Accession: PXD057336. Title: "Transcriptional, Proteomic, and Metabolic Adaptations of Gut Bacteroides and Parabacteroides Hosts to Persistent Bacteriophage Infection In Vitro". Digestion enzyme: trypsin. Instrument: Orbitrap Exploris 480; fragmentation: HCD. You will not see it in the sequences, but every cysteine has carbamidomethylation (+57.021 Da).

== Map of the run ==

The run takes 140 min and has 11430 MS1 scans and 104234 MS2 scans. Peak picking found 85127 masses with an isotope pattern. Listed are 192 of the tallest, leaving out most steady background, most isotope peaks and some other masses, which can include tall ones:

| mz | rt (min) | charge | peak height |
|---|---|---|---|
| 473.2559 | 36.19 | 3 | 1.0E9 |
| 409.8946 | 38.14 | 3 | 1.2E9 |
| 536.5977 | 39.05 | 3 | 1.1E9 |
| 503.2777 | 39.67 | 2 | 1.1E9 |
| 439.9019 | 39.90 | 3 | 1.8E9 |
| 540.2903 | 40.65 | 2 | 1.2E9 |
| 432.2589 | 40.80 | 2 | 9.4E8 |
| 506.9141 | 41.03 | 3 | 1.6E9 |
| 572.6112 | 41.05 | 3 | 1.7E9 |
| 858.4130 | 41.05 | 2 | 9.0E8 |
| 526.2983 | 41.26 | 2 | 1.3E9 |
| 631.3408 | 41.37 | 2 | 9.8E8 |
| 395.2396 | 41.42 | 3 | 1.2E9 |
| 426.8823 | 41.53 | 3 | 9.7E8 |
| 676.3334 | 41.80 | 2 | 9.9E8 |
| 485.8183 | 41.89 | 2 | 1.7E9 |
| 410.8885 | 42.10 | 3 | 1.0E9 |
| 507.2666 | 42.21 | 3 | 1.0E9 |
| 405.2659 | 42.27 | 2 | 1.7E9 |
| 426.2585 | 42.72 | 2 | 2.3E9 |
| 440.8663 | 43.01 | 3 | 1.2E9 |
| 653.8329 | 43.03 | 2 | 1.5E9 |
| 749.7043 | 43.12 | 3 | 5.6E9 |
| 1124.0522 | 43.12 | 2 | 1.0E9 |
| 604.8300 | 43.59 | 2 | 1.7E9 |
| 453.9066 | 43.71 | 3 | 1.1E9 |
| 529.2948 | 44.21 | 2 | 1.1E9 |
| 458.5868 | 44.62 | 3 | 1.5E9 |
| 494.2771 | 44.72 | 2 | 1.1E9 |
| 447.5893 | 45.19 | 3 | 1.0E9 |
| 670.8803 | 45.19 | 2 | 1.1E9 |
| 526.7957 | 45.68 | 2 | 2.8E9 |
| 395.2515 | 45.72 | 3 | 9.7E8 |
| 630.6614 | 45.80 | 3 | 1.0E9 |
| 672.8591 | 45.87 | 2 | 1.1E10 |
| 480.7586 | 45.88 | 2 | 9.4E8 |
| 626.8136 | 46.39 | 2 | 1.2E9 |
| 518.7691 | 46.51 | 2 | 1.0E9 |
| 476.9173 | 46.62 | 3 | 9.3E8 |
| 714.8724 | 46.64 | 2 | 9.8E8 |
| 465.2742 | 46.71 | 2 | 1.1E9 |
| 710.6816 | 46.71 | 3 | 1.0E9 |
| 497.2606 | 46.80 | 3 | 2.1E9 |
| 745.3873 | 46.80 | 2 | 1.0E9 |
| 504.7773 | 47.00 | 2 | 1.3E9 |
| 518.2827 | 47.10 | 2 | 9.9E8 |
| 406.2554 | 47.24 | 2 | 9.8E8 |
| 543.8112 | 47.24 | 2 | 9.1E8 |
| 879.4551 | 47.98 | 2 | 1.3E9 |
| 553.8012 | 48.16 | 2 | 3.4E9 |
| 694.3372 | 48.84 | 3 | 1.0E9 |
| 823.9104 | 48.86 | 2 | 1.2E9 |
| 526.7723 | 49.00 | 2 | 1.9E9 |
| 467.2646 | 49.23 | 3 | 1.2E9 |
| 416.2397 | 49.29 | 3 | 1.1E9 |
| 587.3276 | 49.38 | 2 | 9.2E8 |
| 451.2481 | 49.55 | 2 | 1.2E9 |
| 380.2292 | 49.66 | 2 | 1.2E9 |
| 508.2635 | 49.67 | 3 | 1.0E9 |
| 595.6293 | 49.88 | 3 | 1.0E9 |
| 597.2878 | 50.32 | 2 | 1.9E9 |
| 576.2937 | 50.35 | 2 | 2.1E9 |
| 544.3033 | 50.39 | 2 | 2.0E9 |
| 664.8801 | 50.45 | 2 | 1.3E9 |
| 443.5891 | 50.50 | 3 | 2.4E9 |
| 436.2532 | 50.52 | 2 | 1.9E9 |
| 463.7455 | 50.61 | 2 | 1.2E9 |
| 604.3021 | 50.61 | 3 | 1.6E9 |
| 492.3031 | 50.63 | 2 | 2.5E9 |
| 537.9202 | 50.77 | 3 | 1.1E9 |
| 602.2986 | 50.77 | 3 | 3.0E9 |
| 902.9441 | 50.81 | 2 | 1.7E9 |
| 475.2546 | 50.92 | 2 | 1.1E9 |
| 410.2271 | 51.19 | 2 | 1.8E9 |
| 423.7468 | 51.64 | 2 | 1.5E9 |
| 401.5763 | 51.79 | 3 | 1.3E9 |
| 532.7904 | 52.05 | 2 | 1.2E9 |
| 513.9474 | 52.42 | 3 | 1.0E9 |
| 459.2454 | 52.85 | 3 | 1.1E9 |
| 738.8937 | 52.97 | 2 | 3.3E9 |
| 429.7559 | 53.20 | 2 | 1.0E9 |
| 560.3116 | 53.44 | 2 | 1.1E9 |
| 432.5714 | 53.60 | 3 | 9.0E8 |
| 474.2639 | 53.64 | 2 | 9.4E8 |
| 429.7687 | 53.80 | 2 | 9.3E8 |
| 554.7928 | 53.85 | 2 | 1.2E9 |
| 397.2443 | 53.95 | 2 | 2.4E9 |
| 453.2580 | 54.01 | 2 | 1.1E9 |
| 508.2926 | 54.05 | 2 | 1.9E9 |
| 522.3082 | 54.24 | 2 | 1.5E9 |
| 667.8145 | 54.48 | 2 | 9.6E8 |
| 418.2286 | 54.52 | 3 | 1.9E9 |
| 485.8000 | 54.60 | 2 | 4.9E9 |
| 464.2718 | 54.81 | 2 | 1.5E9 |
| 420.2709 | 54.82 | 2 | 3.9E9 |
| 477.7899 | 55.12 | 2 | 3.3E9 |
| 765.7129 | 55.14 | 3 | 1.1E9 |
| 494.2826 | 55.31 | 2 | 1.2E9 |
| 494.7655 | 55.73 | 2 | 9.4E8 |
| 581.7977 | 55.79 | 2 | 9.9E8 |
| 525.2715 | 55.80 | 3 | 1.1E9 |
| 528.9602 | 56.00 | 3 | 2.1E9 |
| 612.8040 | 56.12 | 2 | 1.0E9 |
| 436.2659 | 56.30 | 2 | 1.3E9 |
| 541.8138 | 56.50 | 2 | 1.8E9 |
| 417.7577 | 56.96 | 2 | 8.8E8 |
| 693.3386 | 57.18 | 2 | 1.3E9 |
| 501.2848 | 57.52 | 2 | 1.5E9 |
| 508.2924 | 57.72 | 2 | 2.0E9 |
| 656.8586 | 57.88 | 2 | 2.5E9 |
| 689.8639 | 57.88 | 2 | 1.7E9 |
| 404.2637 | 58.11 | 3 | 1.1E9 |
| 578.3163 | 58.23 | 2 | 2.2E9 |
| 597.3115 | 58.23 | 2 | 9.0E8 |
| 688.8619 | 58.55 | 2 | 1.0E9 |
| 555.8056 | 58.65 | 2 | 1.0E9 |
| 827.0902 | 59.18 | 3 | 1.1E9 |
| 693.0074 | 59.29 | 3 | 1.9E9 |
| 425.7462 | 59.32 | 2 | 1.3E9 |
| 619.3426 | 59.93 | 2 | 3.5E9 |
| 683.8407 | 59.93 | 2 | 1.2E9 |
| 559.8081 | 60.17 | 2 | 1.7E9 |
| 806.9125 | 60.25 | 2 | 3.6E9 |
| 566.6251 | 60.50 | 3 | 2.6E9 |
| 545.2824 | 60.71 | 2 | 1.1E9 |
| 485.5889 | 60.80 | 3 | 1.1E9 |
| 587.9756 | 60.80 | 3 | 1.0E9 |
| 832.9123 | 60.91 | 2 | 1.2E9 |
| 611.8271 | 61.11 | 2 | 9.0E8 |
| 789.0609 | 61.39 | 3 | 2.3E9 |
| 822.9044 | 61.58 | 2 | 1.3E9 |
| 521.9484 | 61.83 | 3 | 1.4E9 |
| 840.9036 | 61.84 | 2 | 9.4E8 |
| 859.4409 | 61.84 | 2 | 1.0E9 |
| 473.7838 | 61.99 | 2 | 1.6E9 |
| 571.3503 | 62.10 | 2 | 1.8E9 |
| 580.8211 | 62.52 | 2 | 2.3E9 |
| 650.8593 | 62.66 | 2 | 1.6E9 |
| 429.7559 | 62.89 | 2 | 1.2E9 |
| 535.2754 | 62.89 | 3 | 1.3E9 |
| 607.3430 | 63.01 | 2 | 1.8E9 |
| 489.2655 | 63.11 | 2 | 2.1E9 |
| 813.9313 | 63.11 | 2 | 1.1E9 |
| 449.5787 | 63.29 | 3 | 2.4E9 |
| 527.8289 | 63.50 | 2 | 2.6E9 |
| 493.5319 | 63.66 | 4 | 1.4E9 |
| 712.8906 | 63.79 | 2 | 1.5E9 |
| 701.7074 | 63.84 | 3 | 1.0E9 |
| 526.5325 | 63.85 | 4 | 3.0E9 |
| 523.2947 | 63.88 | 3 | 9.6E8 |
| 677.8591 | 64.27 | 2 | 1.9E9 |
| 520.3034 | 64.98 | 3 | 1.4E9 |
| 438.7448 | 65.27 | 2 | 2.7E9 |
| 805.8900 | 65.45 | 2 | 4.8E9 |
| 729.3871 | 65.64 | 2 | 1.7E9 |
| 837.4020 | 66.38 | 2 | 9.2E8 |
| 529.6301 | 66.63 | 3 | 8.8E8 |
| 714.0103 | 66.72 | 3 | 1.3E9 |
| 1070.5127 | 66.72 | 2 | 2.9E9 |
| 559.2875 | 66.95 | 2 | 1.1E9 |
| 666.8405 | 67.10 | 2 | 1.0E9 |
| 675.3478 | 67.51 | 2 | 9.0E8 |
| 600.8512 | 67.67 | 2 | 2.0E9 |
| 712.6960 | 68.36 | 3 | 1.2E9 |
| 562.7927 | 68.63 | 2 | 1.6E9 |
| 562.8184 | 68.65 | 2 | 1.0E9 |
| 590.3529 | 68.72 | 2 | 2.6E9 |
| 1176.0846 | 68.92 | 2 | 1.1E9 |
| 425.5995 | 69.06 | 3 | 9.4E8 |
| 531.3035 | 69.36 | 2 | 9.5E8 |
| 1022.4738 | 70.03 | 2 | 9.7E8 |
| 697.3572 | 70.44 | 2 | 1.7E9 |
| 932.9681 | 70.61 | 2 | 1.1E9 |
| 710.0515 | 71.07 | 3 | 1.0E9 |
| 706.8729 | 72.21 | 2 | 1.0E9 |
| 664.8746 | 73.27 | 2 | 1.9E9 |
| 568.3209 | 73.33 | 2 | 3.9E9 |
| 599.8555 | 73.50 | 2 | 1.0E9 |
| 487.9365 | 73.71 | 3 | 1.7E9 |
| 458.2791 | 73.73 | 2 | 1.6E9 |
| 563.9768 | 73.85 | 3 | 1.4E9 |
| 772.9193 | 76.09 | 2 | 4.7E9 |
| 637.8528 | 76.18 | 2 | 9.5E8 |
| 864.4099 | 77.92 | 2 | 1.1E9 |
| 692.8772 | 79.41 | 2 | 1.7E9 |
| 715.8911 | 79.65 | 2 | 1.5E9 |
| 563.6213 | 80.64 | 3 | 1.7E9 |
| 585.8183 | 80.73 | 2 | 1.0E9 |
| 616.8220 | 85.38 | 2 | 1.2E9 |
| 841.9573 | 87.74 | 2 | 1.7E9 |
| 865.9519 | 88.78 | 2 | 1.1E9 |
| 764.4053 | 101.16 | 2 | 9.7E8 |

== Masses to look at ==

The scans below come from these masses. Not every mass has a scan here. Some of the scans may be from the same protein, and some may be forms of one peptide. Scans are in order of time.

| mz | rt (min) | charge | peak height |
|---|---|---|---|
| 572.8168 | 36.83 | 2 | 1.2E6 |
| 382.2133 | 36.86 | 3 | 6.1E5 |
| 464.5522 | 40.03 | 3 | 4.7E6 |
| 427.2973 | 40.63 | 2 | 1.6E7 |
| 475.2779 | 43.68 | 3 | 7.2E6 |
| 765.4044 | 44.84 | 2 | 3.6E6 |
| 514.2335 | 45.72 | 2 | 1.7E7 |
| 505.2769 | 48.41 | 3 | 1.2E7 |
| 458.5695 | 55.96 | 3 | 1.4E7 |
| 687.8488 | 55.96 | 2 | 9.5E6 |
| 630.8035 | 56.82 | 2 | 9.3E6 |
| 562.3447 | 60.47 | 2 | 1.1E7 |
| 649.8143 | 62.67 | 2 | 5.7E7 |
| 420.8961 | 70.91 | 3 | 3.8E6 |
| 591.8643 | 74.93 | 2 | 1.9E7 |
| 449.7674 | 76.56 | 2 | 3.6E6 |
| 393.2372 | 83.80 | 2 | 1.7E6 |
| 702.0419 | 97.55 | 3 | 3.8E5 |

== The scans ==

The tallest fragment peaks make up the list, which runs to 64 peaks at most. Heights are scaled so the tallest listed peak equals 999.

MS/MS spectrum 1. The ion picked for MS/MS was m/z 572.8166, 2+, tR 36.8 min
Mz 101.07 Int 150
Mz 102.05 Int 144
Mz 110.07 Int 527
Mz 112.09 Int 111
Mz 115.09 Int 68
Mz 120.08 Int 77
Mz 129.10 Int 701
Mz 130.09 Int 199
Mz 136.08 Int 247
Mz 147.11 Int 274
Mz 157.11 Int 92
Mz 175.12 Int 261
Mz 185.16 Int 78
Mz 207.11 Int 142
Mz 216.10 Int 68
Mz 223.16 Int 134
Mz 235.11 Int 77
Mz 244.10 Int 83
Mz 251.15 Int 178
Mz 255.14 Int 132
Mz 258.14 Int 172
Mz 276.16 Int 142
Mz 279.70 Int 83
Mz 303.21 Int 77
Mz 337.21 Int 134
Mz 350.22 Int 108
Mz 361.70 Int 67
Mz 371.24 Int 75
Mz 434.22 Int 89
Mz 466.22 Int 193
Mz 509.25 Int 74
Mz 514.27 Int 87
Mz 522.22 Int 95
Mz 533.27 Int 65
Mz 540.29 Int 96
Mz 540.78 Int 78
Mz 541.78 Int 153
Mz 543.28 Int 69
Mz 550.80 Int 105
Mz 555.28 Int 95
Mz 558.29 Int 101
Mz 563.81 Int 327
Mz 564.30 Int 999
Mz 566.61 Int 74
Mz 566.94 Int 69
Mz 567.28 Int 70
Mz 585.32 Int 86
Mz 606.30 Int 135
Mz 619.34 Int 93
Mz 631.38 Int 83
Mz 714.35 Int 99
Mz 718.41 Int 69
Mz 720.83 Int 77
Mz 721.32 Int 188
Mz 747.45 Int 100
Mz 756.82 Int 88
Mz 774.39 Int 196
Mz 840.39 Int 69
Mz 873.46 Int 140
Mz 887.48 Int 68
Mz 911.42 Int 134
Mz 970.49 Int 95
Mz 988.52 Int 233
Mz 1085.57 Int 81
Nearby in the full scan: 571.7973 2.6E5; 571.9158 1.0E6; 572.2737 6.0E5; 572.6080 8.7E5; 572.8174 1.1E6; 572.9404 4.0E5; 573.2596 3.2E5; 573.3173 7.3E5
Explained peaks:
y1	175.12
y4	514.27
y6	774.39
y7	887.48
y8	988.52
b3	371.24
b7	873.46
y1-18	157.11
y2-17	255.14
prec-18^2	563.81
prec-17^2	564.30
Imm-Q	101.07
Imm-R-17	112.09
Imm-Y	136.08
Best candidate: RTLPYNQPR
Assignment confidence: confident
Source protein: RagB/SusD family nutrient uptake outer membrane protein (DWX27_13965, A0AAQ0LMQ0, Bacteroides intestinalis)
Probable co-eluting peptide: RTANAAEQSAVSVNTAK (3+, m/z 573.30): y1 147.11, b6 585.32, y6 619.34, b7 714.35, y7 718.41

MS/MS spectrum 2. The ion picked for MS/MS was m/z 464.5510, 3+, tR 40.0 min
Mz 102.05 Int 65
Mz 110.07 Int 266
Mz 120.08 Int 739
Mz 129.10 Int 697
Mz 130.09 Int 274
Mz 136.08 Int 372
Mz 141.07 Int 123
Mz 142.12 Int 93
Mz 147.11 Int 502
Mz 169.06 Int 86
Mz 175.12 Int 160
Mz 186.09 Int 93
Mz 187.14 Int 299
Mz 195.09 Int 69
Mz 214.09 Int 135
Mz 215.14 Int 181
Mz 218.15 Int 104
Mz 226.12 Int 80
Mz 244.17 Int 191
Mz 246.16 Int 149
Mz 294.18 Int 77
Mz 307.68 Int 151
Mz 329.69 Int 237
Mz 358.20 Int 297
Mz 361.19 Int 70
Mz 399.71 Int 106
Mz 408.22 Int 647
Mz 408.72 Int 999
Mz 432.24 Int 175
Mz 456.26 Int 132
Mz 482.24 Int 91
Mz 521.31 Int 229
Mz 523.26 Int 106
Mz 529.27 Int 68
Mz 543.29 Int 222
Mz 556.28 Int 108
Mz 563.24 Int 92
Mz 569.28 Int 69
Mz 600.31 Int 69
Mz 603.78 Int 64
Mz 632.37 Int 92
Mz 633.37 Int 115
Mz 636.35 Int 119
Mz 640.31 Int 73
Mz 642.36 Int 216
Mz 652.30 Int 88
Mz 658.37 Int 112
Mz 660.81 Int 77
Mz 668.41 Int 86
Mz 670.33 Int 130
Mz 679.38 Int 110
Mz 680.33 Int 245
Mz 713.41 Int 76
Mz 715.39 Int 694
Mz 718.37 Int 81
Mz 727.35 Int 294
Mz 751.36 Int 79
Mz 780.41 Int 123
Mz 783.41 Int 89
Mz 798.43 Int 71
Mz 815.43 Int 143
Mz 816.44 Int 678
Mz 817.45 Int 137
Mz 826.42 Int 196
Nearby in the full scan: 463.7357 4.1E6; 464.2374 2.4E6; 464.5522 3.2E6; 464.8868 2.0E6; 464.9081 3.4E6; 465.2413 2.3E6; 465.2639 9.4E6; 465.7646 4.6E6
Explained peaks:
y1	175.12
y2	246.16
y4	556.28
y5	670.33
y6	727.35
y7	826.42
y8^2	482.24
y10^2	603.78
y11^2	660.81
b2	186.09
b2-17	169.06
Imm-E	102.05
Imm-H	110.07
Imm-F	120.08
Imm-Y	136.08
Best candidate: ANNEHVGNFYAR
Assignment confidence: fairly confident
Source protein: RagB/SusD family nutrient uptake outer membrane protein (DWX27_13965, A0AAQ0LMQ0, Bacteroides intestinalis)
Probable co-eluting peptide: ITRGDVAGTDYPK (3+, m/z 464.91): y1 147.11, b2 215.14, y2 244.17, b5 543.29, b6 642.36, y6 680.33, y7 751.36

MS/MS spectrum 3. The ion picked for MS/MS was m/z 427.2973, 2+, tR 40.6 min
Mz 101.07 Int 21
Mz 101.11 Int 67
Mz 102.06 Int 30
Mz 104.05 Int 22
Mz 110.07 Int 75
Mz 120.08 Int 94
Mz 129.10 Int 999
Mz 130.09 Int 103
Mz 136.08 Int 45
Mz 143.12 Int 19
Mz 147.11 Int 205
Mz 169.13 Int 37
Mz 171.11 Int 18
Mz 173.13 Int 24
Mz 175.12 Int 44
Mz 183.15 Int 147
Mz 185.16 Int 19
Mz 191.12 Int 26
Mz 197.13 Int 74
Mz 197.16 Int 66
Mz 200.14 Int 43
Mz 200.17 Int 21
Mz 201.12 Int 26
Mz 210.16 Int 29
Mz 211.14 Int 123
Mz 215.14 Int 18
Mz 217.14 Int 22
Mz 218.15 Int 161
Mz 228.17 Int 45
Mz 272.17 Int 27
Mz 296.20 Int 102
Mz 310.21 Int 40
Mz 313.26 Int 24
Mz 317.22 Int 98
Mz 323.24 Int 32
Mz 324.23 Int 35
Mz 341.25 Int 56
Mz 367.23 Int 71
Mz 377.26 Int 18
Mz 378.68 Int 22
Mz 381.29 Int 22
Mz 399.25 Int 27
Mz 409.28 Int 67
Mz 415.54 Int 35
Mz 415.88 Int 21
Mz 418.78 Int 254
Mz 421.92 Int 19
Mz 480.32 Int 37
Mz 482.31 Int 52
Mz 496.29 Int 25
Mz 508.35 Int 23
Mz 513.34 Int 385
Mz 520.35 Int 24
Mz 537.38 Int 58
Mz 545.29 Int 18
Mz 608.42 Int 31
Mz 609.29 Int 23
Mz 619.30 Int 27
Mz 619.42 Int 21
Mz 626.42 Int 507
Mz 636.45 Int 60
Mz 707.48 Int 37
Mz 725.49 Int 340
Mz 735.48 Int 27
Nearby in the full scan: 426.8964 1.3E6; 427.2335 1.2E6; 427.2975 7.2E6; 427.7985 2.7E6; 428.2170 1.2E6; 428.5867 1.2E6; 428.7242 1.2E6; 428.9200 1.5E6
Explained peaks:
y1	147.11
y2	218.15
y3	317.22
y5	513.34
y6	626.42
y7	725.49
b2	228.17
b3	341.25
b5	537.38
b6	636.45
b7	707.48
y1-18	129.10
y1-17	130.09
y2-18	200.14
y2-17	201.12
b2-18	210.16
b2-17	211.14
b3-18	323.24
b3-17	324.23
b5-17	520.35
b6-17	619.42
b6-17^2	310.21
a1	101.11
a2	200.17
a3	313.26
prec-17^2	418.78
internal VA-28	143.12
internal PV-28	169.13
internal VA	171.11
internal PV	197.13
internal PVV	296.20
internal PVVA	367.23
internal VLPV	409.28
Best candidate: KVLPVVAK
Assignment confidence: confident
Source protein: RagB/SusD family nutrient uptake outer membrane protein (DWX27_13965, A0AAQ0LMQ0, Bacteroides intestinalis)

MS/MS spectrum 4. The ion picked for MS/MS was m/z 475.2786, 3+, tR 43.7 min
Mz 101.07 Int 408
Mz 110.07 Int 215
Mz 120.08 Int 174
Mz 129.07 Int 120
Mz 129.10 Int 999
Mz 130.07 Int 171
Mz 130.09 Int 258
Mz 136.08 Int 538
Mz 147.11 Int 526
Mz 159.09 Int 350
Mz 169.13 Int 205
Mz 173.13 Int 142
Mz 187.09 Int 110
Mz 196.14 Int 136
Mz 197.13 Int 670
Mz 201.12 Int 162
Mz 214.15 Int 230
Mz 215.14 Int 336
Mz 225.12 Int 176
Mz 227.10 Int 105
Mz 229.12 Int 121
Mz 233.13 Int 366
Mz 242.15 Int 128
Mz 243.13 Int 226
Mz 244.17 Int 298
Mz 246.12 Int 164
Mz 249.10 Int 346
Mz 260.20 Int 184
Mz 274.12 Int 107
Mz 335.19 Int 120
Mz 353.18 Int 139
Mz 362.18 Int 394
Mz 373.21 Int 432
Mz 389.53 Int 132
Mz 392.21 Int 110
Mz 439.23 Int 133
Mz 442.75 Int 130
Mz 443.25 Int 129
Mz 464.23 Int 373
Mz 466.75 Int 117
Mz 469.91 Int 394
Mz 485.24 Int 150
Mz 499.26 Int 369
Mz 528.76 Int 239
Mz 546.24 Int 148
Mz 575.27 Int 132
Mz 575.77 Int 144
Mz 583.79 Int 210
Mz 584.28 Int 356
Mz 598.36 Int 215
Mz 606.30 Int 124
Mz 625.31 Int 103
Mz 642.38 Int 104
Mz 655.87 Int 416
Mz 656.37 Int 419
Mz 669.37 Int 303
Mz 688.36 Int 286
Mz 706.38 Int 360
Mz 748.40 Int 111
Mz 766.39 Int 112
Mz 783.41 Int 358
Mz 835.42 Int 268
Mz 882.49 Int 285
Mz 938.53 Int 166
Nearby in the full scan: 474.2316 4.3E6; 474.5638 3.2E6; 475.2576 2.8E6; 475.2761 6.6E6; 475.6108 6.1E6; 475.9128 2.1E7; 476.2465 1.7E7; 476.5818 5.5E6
Explained peaks:
y1	147.11
y3	373.21
y8	882.49
y11^2	598.36
y12^2	655.87
b2	229.12
b9	938.53
y1-18	129.10
y1-17	130.09
a2	201.12
y12^2 isotope	656.37
Best candidate: LDGKKPEIGIPEK
Assignment confidence: confident
Source protein: Thiol-disulfide oxidoreductase ResA (resA_6, A0A6N2WHW9, Bacteroides intestinalis)

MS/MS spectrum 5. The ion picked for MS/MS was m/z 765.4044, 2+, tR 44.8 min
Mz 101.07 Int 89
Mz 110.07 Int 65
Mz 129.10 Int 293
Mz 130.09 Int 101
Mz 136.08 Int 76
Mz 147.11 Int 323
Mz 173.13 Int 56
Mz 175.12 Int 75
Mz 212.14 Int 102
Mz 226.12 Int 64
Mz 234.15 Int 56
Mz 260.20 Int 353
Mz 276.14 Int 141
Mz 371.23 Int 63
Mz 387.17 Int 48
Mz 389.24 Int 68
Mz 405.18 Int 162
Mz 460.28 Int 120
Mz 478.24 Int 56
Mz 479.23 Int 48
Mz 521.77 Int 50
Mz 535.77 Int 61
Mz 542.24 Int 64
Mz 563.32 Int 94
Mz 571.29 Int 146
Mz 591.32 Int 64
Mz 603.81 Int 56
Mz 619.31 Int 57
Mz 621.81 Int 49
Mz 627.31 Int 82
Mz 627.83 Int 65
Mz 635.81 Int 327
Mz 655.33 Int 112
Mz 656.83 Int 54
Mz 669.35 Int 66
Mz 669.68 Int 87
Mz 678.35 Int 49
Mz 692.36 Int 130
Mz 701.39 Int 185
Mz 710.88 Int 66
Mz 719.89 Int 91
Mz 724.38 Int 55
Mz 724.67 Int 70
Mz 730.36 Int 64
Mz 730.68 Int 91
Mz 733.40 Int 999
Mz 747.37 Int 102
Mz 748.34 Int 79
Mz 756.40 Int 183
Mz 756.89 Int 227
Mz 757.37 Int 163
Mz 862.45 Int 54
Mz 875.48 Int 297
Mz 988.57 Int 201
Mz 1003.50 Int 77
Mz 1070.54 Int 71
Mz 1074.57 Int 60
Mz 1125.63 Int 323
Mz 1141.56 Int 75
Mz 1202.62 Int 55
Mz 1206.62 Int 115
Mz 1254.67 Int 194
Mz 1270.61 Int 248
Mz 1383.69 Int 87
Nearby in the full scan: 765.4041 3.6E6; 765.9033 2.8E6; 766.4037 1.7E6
Explained peaks:
y1	147.11
y2	260.20
y3	389.24
y4	460.28
y8	875.48
y9	988.57
y10	1125.63
y10^2	563.32
y11	1254.67
y11^2	627.83
b2	276.14
b3	405.18
b4	542.24
b5	655.33
b8^2	479.23
b9	1070.54
b9^2	535.77
b10	1141.56
b10^2	571.29
b11	1270.61
b11^2	635.81
b12	1383.69
b12^2	692.36
y1-18	129.10
y1-17	130.09
y3-18	371.23
b2-64	212.14
b3-18	387.17
b4-64	478.24
b5-64	591.32
b11-64	1206.62
prec-64^2	733.40
prec-18^2	756.40
prec-17^2	756.89
Imm-H	110.07
Best candidate: M[Oxidation]KEHLSNTLAEIK
Assignment confidence: confident
Source protein: 2-amino-3-ketobutyrate coenzyme A ligase (kbl, A0A6N2VYE3, Bacteroides intestinalis)

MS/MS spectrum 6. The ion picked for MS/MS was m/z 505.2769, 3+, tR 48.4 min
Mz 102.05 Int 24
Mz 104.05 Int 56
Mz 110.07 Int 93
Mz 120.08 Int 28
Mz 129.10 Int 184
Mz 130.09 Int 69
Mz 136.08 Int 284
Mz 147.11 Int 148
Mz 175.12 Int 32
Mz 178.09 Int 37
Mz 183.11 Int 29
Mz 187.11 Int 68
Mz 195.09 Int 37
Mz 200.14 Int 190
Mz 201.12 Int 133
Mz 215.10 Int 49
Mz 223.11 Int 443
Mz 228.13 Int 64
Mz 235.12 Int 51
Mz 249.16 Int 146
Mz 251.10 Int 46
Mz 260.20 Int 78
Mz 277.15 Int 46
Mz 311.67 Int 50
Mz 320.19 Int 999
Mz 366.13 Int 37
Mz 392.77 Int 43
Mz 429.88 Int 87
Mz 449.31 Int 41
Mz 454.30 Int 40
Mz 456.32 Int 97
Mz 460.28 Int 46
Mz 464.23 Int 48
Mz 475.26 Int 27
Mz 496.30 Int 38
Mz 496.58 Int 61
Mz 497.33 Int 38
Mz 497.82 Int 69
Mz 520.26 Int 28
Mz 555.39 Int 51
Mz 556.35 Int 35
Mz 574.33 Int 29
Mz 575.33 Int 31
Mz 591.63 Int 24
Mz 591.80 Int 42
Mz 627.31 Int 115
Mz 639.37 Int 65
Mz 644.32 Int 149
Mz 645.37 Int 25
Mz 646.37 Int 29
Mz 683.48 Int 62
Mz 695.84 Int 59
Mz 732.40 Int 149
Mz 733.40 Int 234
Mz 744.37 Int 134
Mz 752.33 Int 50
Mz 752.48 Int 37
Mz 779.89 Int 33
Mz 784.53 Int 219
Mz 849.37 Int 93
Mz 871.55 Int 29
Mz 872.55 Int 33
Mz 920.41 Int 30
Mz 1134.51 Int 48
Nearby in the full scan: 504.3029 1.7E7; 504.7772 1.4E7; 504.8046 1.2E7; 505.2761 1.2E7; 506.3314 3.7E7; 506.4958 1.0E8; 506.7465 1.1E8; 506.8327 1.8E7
Relative to scan 5, this peptide measures about 15.99 Da lighter. The peaks in common include that scan's y1, y2 and y4.
Explained peaks:
y1	147.11
y2	260.20
y4	460.28
y1-18	129.10
y1-17	130.09
y5-17	556.35
Imm-E	102.05
Imm-M	104.05
Imm-H	110.07
Best candidate: MKEHLSNTLAEIK
Assignment confidence: fairly confident
Source protein: 2-amino-3-ketobutyrate coenzyme A ligase (kbl, A0A6N2VYE3, Bacteroides intestinalis)

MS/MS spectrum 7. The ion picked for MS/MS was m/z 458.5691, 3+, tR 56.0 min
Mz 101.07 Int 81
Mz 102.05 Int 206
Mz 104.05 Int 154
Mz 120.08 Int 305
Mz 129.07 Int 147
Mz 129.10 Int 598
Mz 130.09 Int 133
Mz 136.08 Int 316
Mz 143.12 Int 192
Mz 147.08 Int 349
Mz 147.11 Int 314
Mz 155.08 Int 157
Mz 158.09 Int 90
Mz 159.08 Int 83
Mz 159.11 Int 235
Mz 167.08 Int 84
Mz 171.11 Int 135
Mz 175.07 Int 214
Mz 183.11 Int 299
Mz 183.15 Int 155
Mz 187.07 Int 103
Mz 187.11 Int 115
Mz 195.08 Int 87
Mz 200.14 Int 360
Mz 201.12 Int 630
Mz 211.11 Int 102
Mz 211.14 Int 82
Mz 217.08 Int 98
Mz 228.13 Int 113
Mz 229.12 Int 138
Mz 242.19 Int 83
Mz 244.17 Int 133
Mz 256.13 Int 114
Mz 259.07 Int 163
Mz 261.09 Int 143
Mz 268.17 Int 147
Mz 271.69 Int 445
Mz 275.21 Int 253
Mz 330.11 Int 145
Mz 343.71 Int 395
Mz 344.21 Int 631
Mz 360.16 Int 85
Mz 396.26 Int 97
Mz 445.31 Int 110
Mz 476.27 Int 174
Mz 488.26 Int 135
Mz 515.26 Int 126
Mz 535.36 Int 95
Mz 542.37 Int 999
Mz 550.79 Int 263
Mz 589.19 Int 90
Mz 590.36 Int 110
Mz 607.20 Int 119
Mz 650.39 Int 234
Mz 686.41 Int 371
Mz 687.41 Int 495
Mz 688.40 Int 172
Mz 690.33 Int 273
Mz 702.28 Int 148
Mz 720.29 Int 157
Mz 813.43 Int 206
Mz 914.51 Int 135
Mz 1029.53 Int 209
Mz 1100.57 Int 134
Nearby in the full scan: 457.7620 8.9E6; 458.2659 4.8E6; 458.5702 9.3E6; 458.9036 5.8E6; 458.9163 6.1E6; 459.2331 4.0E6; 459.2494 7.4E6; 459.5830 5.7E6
Explained peaks:
y1	147.11
y2	275.21
y4	535.36
y5	650.39
y7	914.51
y8	1029.53
y8^2	515.26
y9	1100.57
y9^2	550.79
b2	175.07
y1-18	129.10
y1-17	130.09
b3-18	256.13
a2	147.08
Imm-F	120.08
Imm-Y	136.08
Best candidate: SSVADTYDFIKK
Assignment confidence: confident
Source protein: RagB/SusD family nutrient uptake outer membrane protein (DWX27_13965, A0AAQ0LMQ0, Bacteroides intestinalis)

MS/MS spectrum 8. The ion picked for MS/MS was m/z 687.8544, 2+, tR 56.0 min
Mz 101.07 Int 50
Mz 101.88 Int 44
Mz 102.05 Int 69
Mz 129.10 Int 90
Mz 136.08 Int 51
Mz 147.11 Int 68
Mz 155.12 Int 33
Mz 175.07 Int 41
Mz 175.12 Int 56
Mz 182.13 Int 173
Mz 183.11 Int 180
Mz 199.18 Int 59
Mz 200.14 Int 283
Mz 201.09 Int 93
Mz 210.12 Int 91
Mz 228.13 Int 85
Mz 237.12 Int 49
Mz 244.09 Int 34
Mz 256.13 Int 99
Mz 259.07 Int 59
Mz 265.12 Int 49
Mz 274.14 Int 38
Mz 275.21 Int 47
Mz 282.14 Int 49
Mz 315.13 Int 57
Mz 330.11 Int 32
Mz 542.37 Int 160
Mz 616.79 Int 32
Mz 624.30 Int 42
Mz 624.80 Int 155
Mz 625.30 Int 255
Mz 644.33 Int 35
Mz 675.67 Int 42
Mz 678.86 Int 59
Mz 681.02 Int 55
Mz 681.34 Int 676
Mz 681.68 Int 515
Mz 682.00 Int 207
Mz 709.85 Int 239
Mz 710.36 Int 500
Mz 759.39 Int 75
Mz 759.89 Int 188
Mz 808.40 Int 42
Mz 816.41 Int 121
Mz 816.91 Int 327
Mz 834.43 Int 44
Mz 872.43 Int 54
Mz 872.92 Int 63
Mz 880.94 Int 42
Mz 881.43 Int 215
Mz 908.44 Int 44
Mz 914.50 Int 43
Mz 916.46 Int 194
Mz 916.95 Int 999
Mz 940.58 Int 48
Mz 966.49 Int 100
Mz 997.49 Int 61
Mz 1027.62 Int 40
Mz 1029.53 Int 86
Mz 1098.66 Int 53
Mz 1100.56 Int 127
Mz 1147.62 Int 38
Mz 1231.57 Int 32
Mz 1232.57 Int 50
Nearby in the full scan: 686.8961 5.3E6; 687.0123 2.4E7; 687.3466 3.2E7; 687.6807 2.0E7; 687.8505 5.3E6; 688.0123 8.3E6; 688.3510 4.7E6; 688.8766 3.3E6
Explained peaks:
y1	147.11
y2	275.21
y7	914.50
y8	1029.53
y9	1100.56
b2	175.07
b3	274.14
y1-18	129.10
b3-18	256.13
Imm-Y	136.08
Best candidate: SSVADTYDFIKK isolated at M+1
Assignment confidence: fairly confident
Source protein: RagB/SusD family nutrient uptake outer membrane protein (DWX27_13965, A0AAQ0LMQ0, Bacteroides intestinalis)

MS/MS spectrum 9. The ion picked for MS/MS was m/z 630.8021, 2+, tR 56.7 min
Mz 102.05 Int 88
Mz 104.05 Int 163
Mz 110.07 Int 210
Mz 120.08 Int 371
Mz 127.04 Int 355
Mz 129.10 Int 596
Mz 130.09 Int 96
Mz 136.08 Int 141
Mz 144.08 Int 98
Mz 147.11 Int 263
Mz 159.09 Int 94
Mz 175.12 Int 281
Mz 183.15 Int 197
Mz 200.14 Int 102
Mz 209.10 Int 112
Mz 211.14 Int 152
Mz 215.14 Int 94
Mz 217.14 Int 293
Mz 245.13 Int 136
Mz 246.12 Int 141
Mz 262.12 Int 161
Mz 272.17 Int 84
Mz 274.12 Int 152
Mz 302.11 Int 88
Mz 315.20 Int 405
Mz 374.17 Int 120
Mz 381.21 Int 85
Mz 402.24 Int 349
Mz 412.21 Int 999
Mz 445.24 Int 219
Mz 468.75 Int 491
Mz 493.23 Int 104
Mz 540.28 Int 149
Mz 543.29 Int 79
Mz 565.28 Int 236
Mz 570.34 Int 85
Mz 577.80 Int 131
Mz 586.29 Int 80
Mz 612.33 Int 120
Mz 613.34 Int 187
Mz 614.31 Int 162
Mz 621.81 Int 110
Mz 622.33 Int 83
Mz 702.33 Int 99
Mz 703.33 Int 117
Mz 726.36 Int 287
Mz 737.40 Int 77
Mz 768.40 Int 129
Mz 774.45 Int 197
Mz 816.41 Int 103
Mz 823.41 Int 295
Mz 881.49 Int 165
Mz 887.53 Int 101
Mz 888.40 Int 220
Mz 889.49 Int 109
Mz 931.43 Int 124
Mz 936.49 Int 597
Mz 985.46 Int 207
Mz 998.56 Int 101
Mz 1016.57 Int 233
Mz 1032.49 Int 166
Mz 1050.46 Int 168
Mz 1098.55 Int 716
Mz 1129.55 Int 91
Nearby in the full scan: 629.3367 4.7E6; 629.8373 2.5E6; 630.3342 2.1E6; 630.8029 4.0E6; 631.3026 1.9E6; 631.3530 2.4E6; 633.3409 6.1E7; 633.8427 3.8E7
Explained peaks:
y1	175.12
y6	703.33
y7	816.41
y8	931.43
y9	1032.49
y10	1129.55
y10^2	565.28
Imm-E	102.05
Imm-M	104.05
Best candidate: MPTDLNGDLER
Assignment confidence: fairly confident
Source protein: 6-bladed beta-propeller (HMPREF2531_05422, A0A139KN90, Bacteroides intestinalis)

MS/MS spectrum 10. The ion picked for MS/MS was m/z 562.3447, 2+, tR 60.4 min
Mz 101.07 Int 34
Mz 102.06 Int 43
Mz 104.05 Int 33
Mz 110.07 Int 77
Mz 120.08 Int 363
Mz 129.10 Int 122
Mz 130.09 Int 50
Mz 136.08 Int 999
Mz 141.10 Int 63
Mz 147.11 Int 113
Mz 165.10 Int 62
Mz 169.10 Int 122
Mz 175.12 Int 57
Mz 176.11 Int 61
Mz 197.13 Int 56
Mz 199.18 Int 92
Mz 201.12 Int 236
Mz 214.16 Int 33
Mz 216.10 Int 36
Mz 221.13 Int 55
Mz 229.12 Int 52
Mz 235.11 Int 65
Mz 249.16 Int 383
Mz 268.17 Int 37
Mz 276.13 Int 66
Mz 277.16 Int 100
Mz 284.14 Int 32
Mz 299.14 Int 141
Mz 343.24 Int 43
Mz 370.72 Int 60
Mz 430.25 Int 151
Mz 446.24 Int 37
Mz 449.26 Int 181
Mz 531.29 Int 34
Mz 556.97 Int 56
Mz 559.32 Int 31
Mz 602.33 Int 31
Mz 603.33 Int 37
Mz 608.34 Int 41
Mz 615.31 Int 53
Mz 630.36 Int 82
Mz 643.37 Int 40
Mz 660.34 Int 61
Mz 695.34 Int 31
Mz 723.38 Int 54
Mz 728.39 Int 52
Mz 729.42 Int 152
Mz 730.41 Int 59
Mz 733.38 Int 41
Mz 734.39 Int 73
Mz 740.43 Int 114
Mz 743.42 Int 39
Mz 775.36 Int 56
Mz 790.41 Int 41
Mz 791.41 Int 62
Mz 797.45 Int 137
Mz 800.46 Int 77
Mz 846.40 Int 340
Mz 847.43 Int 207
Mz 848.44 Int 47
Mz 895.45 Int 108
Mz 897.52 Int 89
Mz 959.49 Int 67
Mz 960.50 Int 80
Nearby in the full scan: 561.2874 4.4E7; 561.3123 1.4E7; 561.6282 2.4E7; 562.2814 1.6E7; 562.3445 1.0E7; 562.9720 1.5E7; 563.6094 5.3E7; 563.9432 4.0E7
Explained peaks:
y1	147.11
y4	446.24
y5	559.32
y6	630.36
y8	800.46
y9	897.52
y9^2	449.26
y1-18	129.10
y1-17	130.09
a2	199.18
Imm-Q	101.07
Best candidate: LIPAVAINQGK
Assignment confidence: fairly confident
Source protein: 6-bladed beta-propeller (HMPREF2531_05422, A0A139KN90, Bacteroides intestinalis)
Probable co-eluting peptide: YLADTEPWK (2+, m/z 561.78): b2 277.16, y3 430.25, y5 660.34, y6 775.36, y7 846.40, y8 959.49

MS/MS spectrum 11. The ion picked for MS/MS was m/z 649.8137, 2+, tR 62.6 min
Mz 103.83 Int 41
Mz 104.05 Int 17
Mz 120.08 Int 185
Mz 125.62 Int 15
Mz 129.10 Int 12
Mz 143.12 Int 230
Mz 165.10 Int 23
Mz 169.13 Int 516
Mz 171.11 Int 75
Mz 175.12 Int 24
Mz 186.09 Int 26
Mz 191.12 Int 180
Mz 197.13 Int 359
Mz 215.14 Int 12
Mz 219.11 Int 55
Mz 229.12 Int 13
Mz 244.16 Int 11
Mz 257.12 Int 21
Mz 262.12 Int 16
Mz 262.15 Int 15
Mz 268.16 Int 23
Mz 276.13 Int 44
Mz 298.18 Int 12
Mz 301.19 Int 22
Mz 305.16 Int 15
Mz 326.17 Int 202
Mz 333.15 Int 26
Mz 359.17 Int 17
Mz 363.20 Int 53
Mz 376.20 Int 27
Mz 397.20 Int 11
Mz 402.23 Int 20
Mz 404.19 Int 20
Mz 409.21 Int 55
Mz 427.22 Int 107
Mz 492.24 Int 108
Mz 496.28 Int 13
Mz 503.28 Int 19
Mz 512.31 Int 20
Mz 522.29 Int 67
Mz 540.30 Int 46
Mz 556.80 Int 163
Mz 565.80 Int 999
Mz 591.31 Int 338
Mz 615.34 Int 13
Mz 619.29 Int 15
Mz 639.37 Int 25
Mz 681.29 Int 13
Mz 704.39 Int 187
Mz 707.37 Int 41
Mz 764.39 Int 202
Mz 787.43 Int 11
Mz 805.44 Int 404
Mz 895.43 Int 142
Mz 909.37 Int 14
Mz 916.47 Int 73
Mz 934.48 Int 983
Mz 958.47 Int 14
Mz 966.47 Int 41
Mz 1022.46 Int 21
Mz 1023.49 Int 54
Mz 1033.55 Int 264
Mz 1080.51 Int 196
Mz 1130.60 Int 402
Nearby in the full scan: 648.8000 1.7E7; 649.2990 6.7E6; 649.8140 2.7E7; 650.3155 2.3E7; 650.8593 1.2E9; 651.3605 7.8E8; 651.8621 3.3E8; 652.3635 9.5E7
Explained peaks:
y2	244.16
y3	301.19
y4	402.23
y5	503.28
y7	707.37
y8	764.39
y9	895.43
y10	966.47
y11	1023.49
y12	1080.51
b2	219.11
b3	276.13
b4	333.15
b5	404.19
y1-18	129.10
a2	191.12
a4	305.16
a5	376.20
Imm-M	104.05
Imm-F	120.08
Best candidate: AFGGAMGGFTTGPK
Assignment confidence: confident
Source protein: a variant or close relative of 2-amino-3-ketobutyrate coenzyme A ligase (kbl, A0A6N2VYE3, Bacteroides intestinalis)

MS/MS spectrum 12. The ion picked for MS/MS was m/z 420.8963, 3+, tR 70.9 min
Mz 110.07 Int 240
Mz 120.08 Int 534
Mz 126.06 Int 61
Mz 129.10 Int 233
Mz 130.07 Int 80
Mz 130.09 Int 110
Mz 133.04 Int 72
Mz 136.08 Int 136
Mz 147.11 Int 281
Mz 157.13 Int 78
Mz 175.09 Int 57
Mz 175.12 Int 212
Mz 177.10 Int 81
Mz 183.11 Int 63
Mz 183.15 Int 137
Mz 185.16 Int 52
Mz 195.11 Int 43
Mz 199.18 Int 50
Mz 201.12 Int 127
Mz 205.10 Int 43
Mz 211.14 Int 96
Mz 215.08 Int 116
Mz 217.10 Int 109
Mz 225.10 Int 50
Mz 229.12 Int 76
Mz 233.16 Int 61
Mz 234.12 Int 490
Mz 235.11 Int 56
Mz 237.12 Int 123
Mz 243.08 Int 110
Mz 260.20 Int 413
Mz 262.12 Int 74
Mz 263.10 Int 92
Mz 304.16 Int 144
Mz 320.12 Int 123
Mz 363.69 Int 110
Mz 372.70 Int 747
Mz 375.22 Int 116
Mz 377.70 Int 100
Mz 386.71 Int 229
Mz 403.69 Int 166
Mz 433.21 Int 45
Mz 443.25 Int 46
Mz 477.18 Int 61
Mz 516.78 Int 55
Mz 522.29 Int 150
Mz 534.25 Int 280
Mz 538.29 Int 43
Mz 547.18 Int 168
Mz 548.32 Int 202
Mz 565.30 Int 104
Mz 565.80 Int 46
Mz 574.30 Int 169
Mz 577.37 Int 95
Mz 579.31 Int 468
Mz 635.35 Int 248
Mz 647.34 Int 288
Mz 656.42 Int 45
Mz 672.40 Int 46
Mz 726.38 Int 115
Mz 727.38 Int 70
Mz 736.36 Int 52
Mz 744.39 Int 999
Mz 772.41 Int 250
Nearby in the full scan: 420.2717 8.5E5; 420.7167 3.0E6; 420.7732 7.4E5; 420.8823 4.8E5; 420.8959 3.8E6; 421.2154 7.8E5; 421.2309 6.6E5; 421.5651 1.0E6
Explained peaks:
y1	175.12
y4	548.32
y5	635.35
y6	772.41
y6^2	386.71
y7^2	443.25
y8^2	516.78
y9^2	574.30
b2	229.12
y6-18^2	377.70
a2	201.12
Imm-H	110.07
Imm-F	120.08
Imm-Y	136.08
Best candidate: LDFIHSPYIR
Assignment confidence: confident
Source protein: Thiol-disulfide oxidoreductase ResA (resA_6, A0A6N2WHW9, Bacteroides intestinalis)
Probable co-eluting peptide: NFGFDLK (2+, m/z 420.72): y1 147.11, y2 260.20, b2 262.12, y3 375.22, y4 522.29, y5 579.31, y6 726.38

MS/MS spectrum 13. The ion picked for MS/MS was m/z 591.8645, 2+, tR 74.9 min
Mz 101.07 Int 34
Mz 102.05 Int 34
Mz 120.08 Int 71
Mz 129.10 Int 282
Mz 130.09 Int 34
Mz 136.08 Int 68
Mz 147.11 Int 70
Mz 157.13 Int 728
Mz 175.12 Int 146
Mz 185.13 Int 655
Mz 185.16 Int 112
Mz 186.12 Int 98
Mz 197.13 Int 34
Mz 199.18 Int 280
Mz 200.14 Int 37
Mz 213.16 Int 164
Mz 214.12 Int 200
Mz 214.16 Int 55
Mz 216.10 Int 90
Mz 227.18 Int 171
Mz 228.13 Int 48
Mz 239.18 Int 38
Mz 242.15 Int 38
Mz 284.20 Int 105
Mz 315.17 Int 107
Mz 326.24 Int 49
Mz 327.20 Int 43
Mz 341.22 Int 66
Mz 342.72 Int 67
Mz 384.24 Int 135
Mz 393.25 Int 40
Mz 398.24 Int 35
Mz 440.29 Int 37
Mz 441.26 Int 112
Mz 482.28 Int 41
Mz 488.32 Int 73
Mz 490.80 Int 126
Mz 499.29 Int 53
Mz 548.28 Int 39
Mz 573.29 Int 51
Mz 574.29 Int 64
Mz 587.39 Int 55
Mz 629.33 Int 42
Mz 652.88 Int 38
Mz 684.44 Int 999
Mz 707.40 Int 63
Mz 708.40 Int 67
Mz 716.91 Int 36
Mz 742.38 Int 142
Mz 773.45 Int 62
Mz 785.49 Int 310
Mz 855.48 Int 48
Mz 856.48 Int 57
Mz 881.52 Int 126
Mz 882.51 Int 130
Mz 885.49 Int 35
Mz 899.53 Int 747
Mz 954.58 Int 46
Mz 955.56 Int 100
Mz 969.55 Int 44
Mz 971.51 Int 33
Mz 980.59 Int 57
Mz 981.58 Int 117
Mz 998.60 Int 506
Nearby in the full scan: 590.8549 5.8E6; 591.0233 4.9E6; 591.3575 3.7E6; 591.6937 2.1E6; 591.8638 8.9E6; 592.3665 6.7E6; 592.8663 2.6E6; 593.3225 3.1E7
Explained peaks:
y1	175.12
y4	488.32
y5	587.39
y6	684.44
y6^2	342.72
y7	785.49
y7^2	393.25
y8	899.53
y9	998.60
b2	185.13
b3	284.20
b4	398.24
b5	499.29
y7-18^2	384.24
y8-18	881.52
y8-17	882.51
y8-18^2	441.26
y9-18	980.59
y9-17	981.58
y9-18^2	490.80
a2	157.13
internal VN-28	186.12
internal PV	197.13
internal LI-28	199.18
internal IV	213.16
internal VN	214.12
internal NT	216.10
internal LI	227.18
internal VNT	315.17
internal IVN	327.20
internal IV isotope	214.16
Best candidate: AIVNTPVSLIR
Assignment confidence: confident
Source protein: 6-bladed beta-propeller (HMPREF2531_05422, A0A139KN90, Bacteroides intestinalis)

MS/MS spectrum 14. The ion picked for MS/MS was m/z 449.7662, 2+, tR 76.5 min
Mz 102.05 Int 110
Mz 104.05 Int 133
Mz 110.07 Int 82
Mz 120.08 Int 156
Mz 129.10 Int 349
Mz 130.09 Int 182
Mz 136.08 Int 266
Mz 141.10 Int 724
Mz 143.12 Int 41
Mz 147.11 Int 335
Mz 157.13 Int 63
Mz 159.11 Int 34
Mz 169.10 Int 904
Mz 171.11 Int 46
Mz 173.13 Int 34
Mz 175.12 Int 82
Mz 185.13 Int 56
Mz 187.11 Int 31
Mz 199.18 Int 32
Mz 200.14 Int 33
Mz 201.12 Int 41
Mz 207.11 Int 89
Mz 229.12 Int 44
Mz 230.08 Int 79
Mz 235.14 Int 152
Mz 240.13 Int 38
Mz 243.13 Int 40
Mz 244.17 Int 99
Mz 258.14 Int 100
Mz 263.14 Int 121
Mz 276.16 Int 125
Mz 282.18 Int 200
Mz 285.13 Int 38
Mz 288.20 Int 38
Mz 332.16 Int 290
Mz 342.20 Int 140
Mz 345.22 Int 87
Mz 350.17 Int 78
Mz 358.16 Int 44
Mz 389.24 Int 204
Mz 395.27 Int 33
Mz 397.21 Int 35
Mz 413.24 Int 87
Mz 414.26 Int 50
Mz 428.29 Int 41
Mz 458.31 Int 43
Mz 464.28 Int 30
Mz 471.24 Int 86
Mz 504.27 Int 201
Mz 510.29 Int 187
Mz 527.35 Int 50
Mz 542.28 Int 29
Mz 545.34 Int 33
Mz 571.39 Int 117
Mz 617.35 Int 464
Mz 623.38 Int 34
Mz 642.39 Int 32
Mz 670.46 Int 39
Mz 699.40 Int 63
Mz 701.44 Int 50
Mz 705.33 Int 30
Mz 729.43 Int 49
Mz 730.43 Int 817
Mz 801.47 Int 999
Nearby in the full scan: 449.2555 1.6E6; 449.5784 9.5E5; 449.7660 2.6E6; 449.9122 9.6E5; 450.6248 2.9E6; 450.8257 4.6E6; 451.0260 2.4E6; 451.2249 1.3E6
Explained peaks:
y1	147.11
y2	276.16
y3	389.24
y4	504.27
y5	617.35
y6	730.43
b2	169.10
b3	282.18
b4	395.27
b5	510.29
b6	623.38
y1-18	129.10
y1-17	130.09
y2-18	258.14
a2	141.10
internal ID-28	201.12
internal ID	229.12
internal LE	243.13
internal IID	342.20
internal DLE	358.16
internal IDLE	471.24
Imm-E	102.05
Best candidate: APIIDLEK
Assignment confidence: fairly confident
Next best: PAIIDLEK, doubtful
Source protein: MAC/Perforin domain protein (HMPREF2531_00448, A0A139LU56, Bacteroides intestinalis)

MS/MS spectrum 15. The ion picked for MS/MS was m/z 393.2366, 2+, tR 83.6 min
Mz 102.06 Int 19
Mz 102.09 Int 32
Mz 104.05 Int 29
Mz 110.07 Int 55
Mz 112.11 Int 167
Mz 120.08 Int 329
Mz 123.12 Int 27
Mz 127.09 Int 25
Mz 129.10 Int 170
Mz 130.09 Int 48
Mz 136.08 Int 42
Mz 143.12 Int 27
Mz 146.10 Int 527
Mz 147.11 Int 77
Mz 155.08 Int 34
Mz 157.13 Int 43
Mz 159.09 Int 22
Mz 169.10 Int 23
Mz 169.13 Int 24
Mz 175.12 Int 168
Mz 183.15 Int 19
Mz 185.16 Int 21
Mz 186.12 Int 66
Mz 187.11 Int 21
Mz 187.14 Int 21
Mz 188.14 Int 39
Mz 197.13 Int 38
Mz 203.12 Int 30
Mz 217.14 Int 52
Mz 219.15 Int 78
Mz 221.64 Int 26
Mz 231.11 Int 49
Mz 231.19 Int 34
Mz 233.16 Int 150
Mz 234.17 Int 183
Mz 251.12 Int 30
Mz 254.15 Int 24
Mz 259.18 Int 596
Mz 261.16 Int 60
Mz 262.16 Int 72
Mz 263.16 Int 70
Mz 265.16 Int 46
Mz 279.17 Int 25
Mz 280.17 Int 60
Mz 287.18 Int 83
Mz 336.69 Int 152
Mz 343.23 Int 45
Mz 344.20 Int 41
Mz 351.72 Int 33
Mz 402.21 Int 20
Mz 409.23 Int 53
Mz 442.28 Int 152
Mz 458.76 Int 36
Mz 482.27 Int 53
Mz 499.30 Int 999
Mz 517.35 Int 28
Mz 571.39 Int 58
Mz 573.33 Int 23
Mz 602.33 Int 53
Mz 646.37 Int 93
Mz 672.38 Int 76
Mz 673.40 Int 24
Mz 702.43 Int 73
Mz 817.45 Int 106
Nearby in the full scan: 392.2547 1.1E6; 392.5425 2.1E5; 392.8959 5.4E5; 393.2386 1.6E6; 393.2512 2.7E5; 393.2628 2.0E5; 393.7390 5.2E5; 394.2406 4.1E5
Explained peaks: no assignments
Best candidate: unknown

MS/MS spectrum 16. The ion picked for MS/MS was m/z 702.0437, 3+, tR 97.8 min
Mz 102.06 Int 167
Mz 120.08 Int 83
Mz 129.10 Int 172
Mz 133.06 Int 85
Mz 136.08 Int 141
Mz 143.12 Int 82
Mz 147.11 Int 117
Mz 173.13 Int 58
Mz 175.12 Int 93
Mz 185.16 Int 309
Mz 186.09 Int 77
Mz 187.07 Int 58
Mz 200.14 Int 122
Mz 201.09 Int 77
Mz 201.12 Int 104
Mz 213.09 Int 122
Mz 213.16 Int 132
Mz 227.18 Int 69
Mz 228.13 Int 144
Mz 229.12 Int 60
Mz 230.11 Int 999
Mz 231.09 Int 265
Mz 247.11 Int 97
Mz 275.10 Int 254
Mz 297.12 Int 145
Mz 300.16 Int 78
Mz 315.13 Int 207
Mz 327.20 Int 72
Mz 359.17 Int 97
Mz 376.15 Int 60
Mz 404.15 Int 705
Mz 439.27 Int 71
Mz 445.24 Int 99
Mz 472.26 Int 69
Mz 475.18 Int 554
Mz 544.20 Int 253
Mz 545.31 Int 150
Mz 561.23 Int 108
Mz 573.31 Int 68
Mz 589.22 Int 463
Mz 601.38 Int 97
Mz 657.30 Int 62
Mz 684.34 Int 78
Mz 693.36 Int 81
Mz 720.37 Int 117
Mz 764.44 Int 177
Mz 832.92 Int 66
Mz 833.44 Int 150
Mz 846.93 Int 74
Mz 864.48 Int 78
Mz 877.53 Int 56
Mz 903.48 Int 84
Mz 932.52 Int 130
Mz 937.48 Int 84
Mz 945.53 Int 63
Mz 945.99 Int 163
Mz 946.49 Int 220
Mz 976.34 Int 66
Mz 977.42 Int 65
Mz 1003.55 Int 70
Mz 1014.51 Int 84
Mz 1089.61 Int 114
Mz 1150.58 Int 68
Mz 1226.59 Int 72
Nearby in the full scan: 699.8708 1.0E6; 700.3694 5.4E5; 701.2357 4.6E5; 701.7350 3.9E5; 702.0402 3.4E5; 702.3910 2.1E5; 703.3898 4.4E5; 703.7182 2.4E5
Explained peaks: no assignments
Best candidate: unidentified

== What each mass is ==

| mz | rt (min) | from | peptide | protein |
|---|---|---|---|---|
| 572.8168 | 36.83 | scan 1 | RTLPYNQPR | RagB/SusD family nutrient uptake outer membrane protein (A0AAQ0LMQ0) |
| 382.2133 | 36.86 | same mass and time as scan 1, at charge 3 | RTLPYNQPR | RagB/SusD family nutrient uptake outer membrane protein (A0AAQ0LMQ0) |
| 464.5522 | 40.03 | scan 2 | ANNEHVGNFYAR | RagB/SusD family nutrient uptake outer membrane protein (A0AAQ0LMQ0) |
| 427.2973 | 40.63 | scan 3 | KVLPVVAK | RagB/SusD family nutrient uptake outer membrane protein (A0AAQ0LMQ0) |
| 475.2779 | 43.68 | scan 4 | LDGKKPEIGIPEK | Thiol-disulfide oxidoreductase ResA (A0A6N2WHW9) |
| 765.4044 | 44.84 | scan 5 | M[Oxidation]KEHLSNTLAEIK | kbl |
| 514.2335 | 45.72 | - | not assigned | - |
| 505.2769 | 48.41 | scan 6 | MKEHLSNTLAEIK | kbl |
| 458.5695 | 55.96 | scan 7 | SSVADTYDFIKK | RagB/SusD family nutrient uptake outer membrane protein (A0AAQ0LMQ0) |
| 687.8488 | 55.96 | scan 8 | SSVADTYDFIKK isolated at M+1 | RagB/SusD family nutrient uptake outer membrane protein (A0AAQ0LMQ0) |
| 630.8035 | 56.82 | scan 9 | MPTDLNGDLER | 6-bladed beta-propeller (A0A139KN90) |
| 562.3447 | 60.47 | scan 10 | LIPAVAINQGK | 6-bladed beta-propeller (A0A139KN90) |
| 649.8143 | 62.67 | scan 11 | AFGGAMGGFTTGPK | a variant or close relative of kbl |
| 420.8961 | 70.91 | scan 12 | LDFIHSPYIR | Thiol-disulfide oxidoreductase ResA (A0A6N2WHW9) |
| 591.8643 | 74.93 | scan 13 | AIVNTPVSLIR | 6-bladed beta-propeller (A0A139KN90) |
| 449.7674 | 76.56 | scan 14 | APIIDLEK | MAC/Perforin domain protein (A0A139LU56) |
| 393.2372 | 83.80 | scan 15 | not assigned | - |
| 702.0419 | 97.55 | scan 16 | not assigned | - |

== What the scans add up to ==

- Scans 1, 2, 3, 7 and 8: 4 peptides of RagB/SusD family nutrient uptake outer membrane protein (DWX27_13965, A0AAQ0LMQ0, Bacteroides intestinalis). These scans cover residues 101-112, 180-191, 198-205 and 361-369 of its 524 residues.
- Scans 4 and 12: 2 peptides of Thiol-disulfide oxidoreductase ResA (resA_6, A0A6N2WHW9, Bacteroides intestinalis). These scans cover residues 136-148 and 387-396 of its 614 residues.
- Scans 5, 6 and 11: 2 peptides of 2-amino-3-ketobutyrate coenzyme A ligase (kbl, A0A6N2VYE3, Bacteroides intestinalis) or of its close relatives.
- Scans 9, 10 and 13: 3 peptides of 6-bladed beta-propeller (HMPREF2531_05422, A0A139KN90, Bacteroides intestinalis). These scans cover residues 237-247, 250-260 and 319-329 of its 365 residues.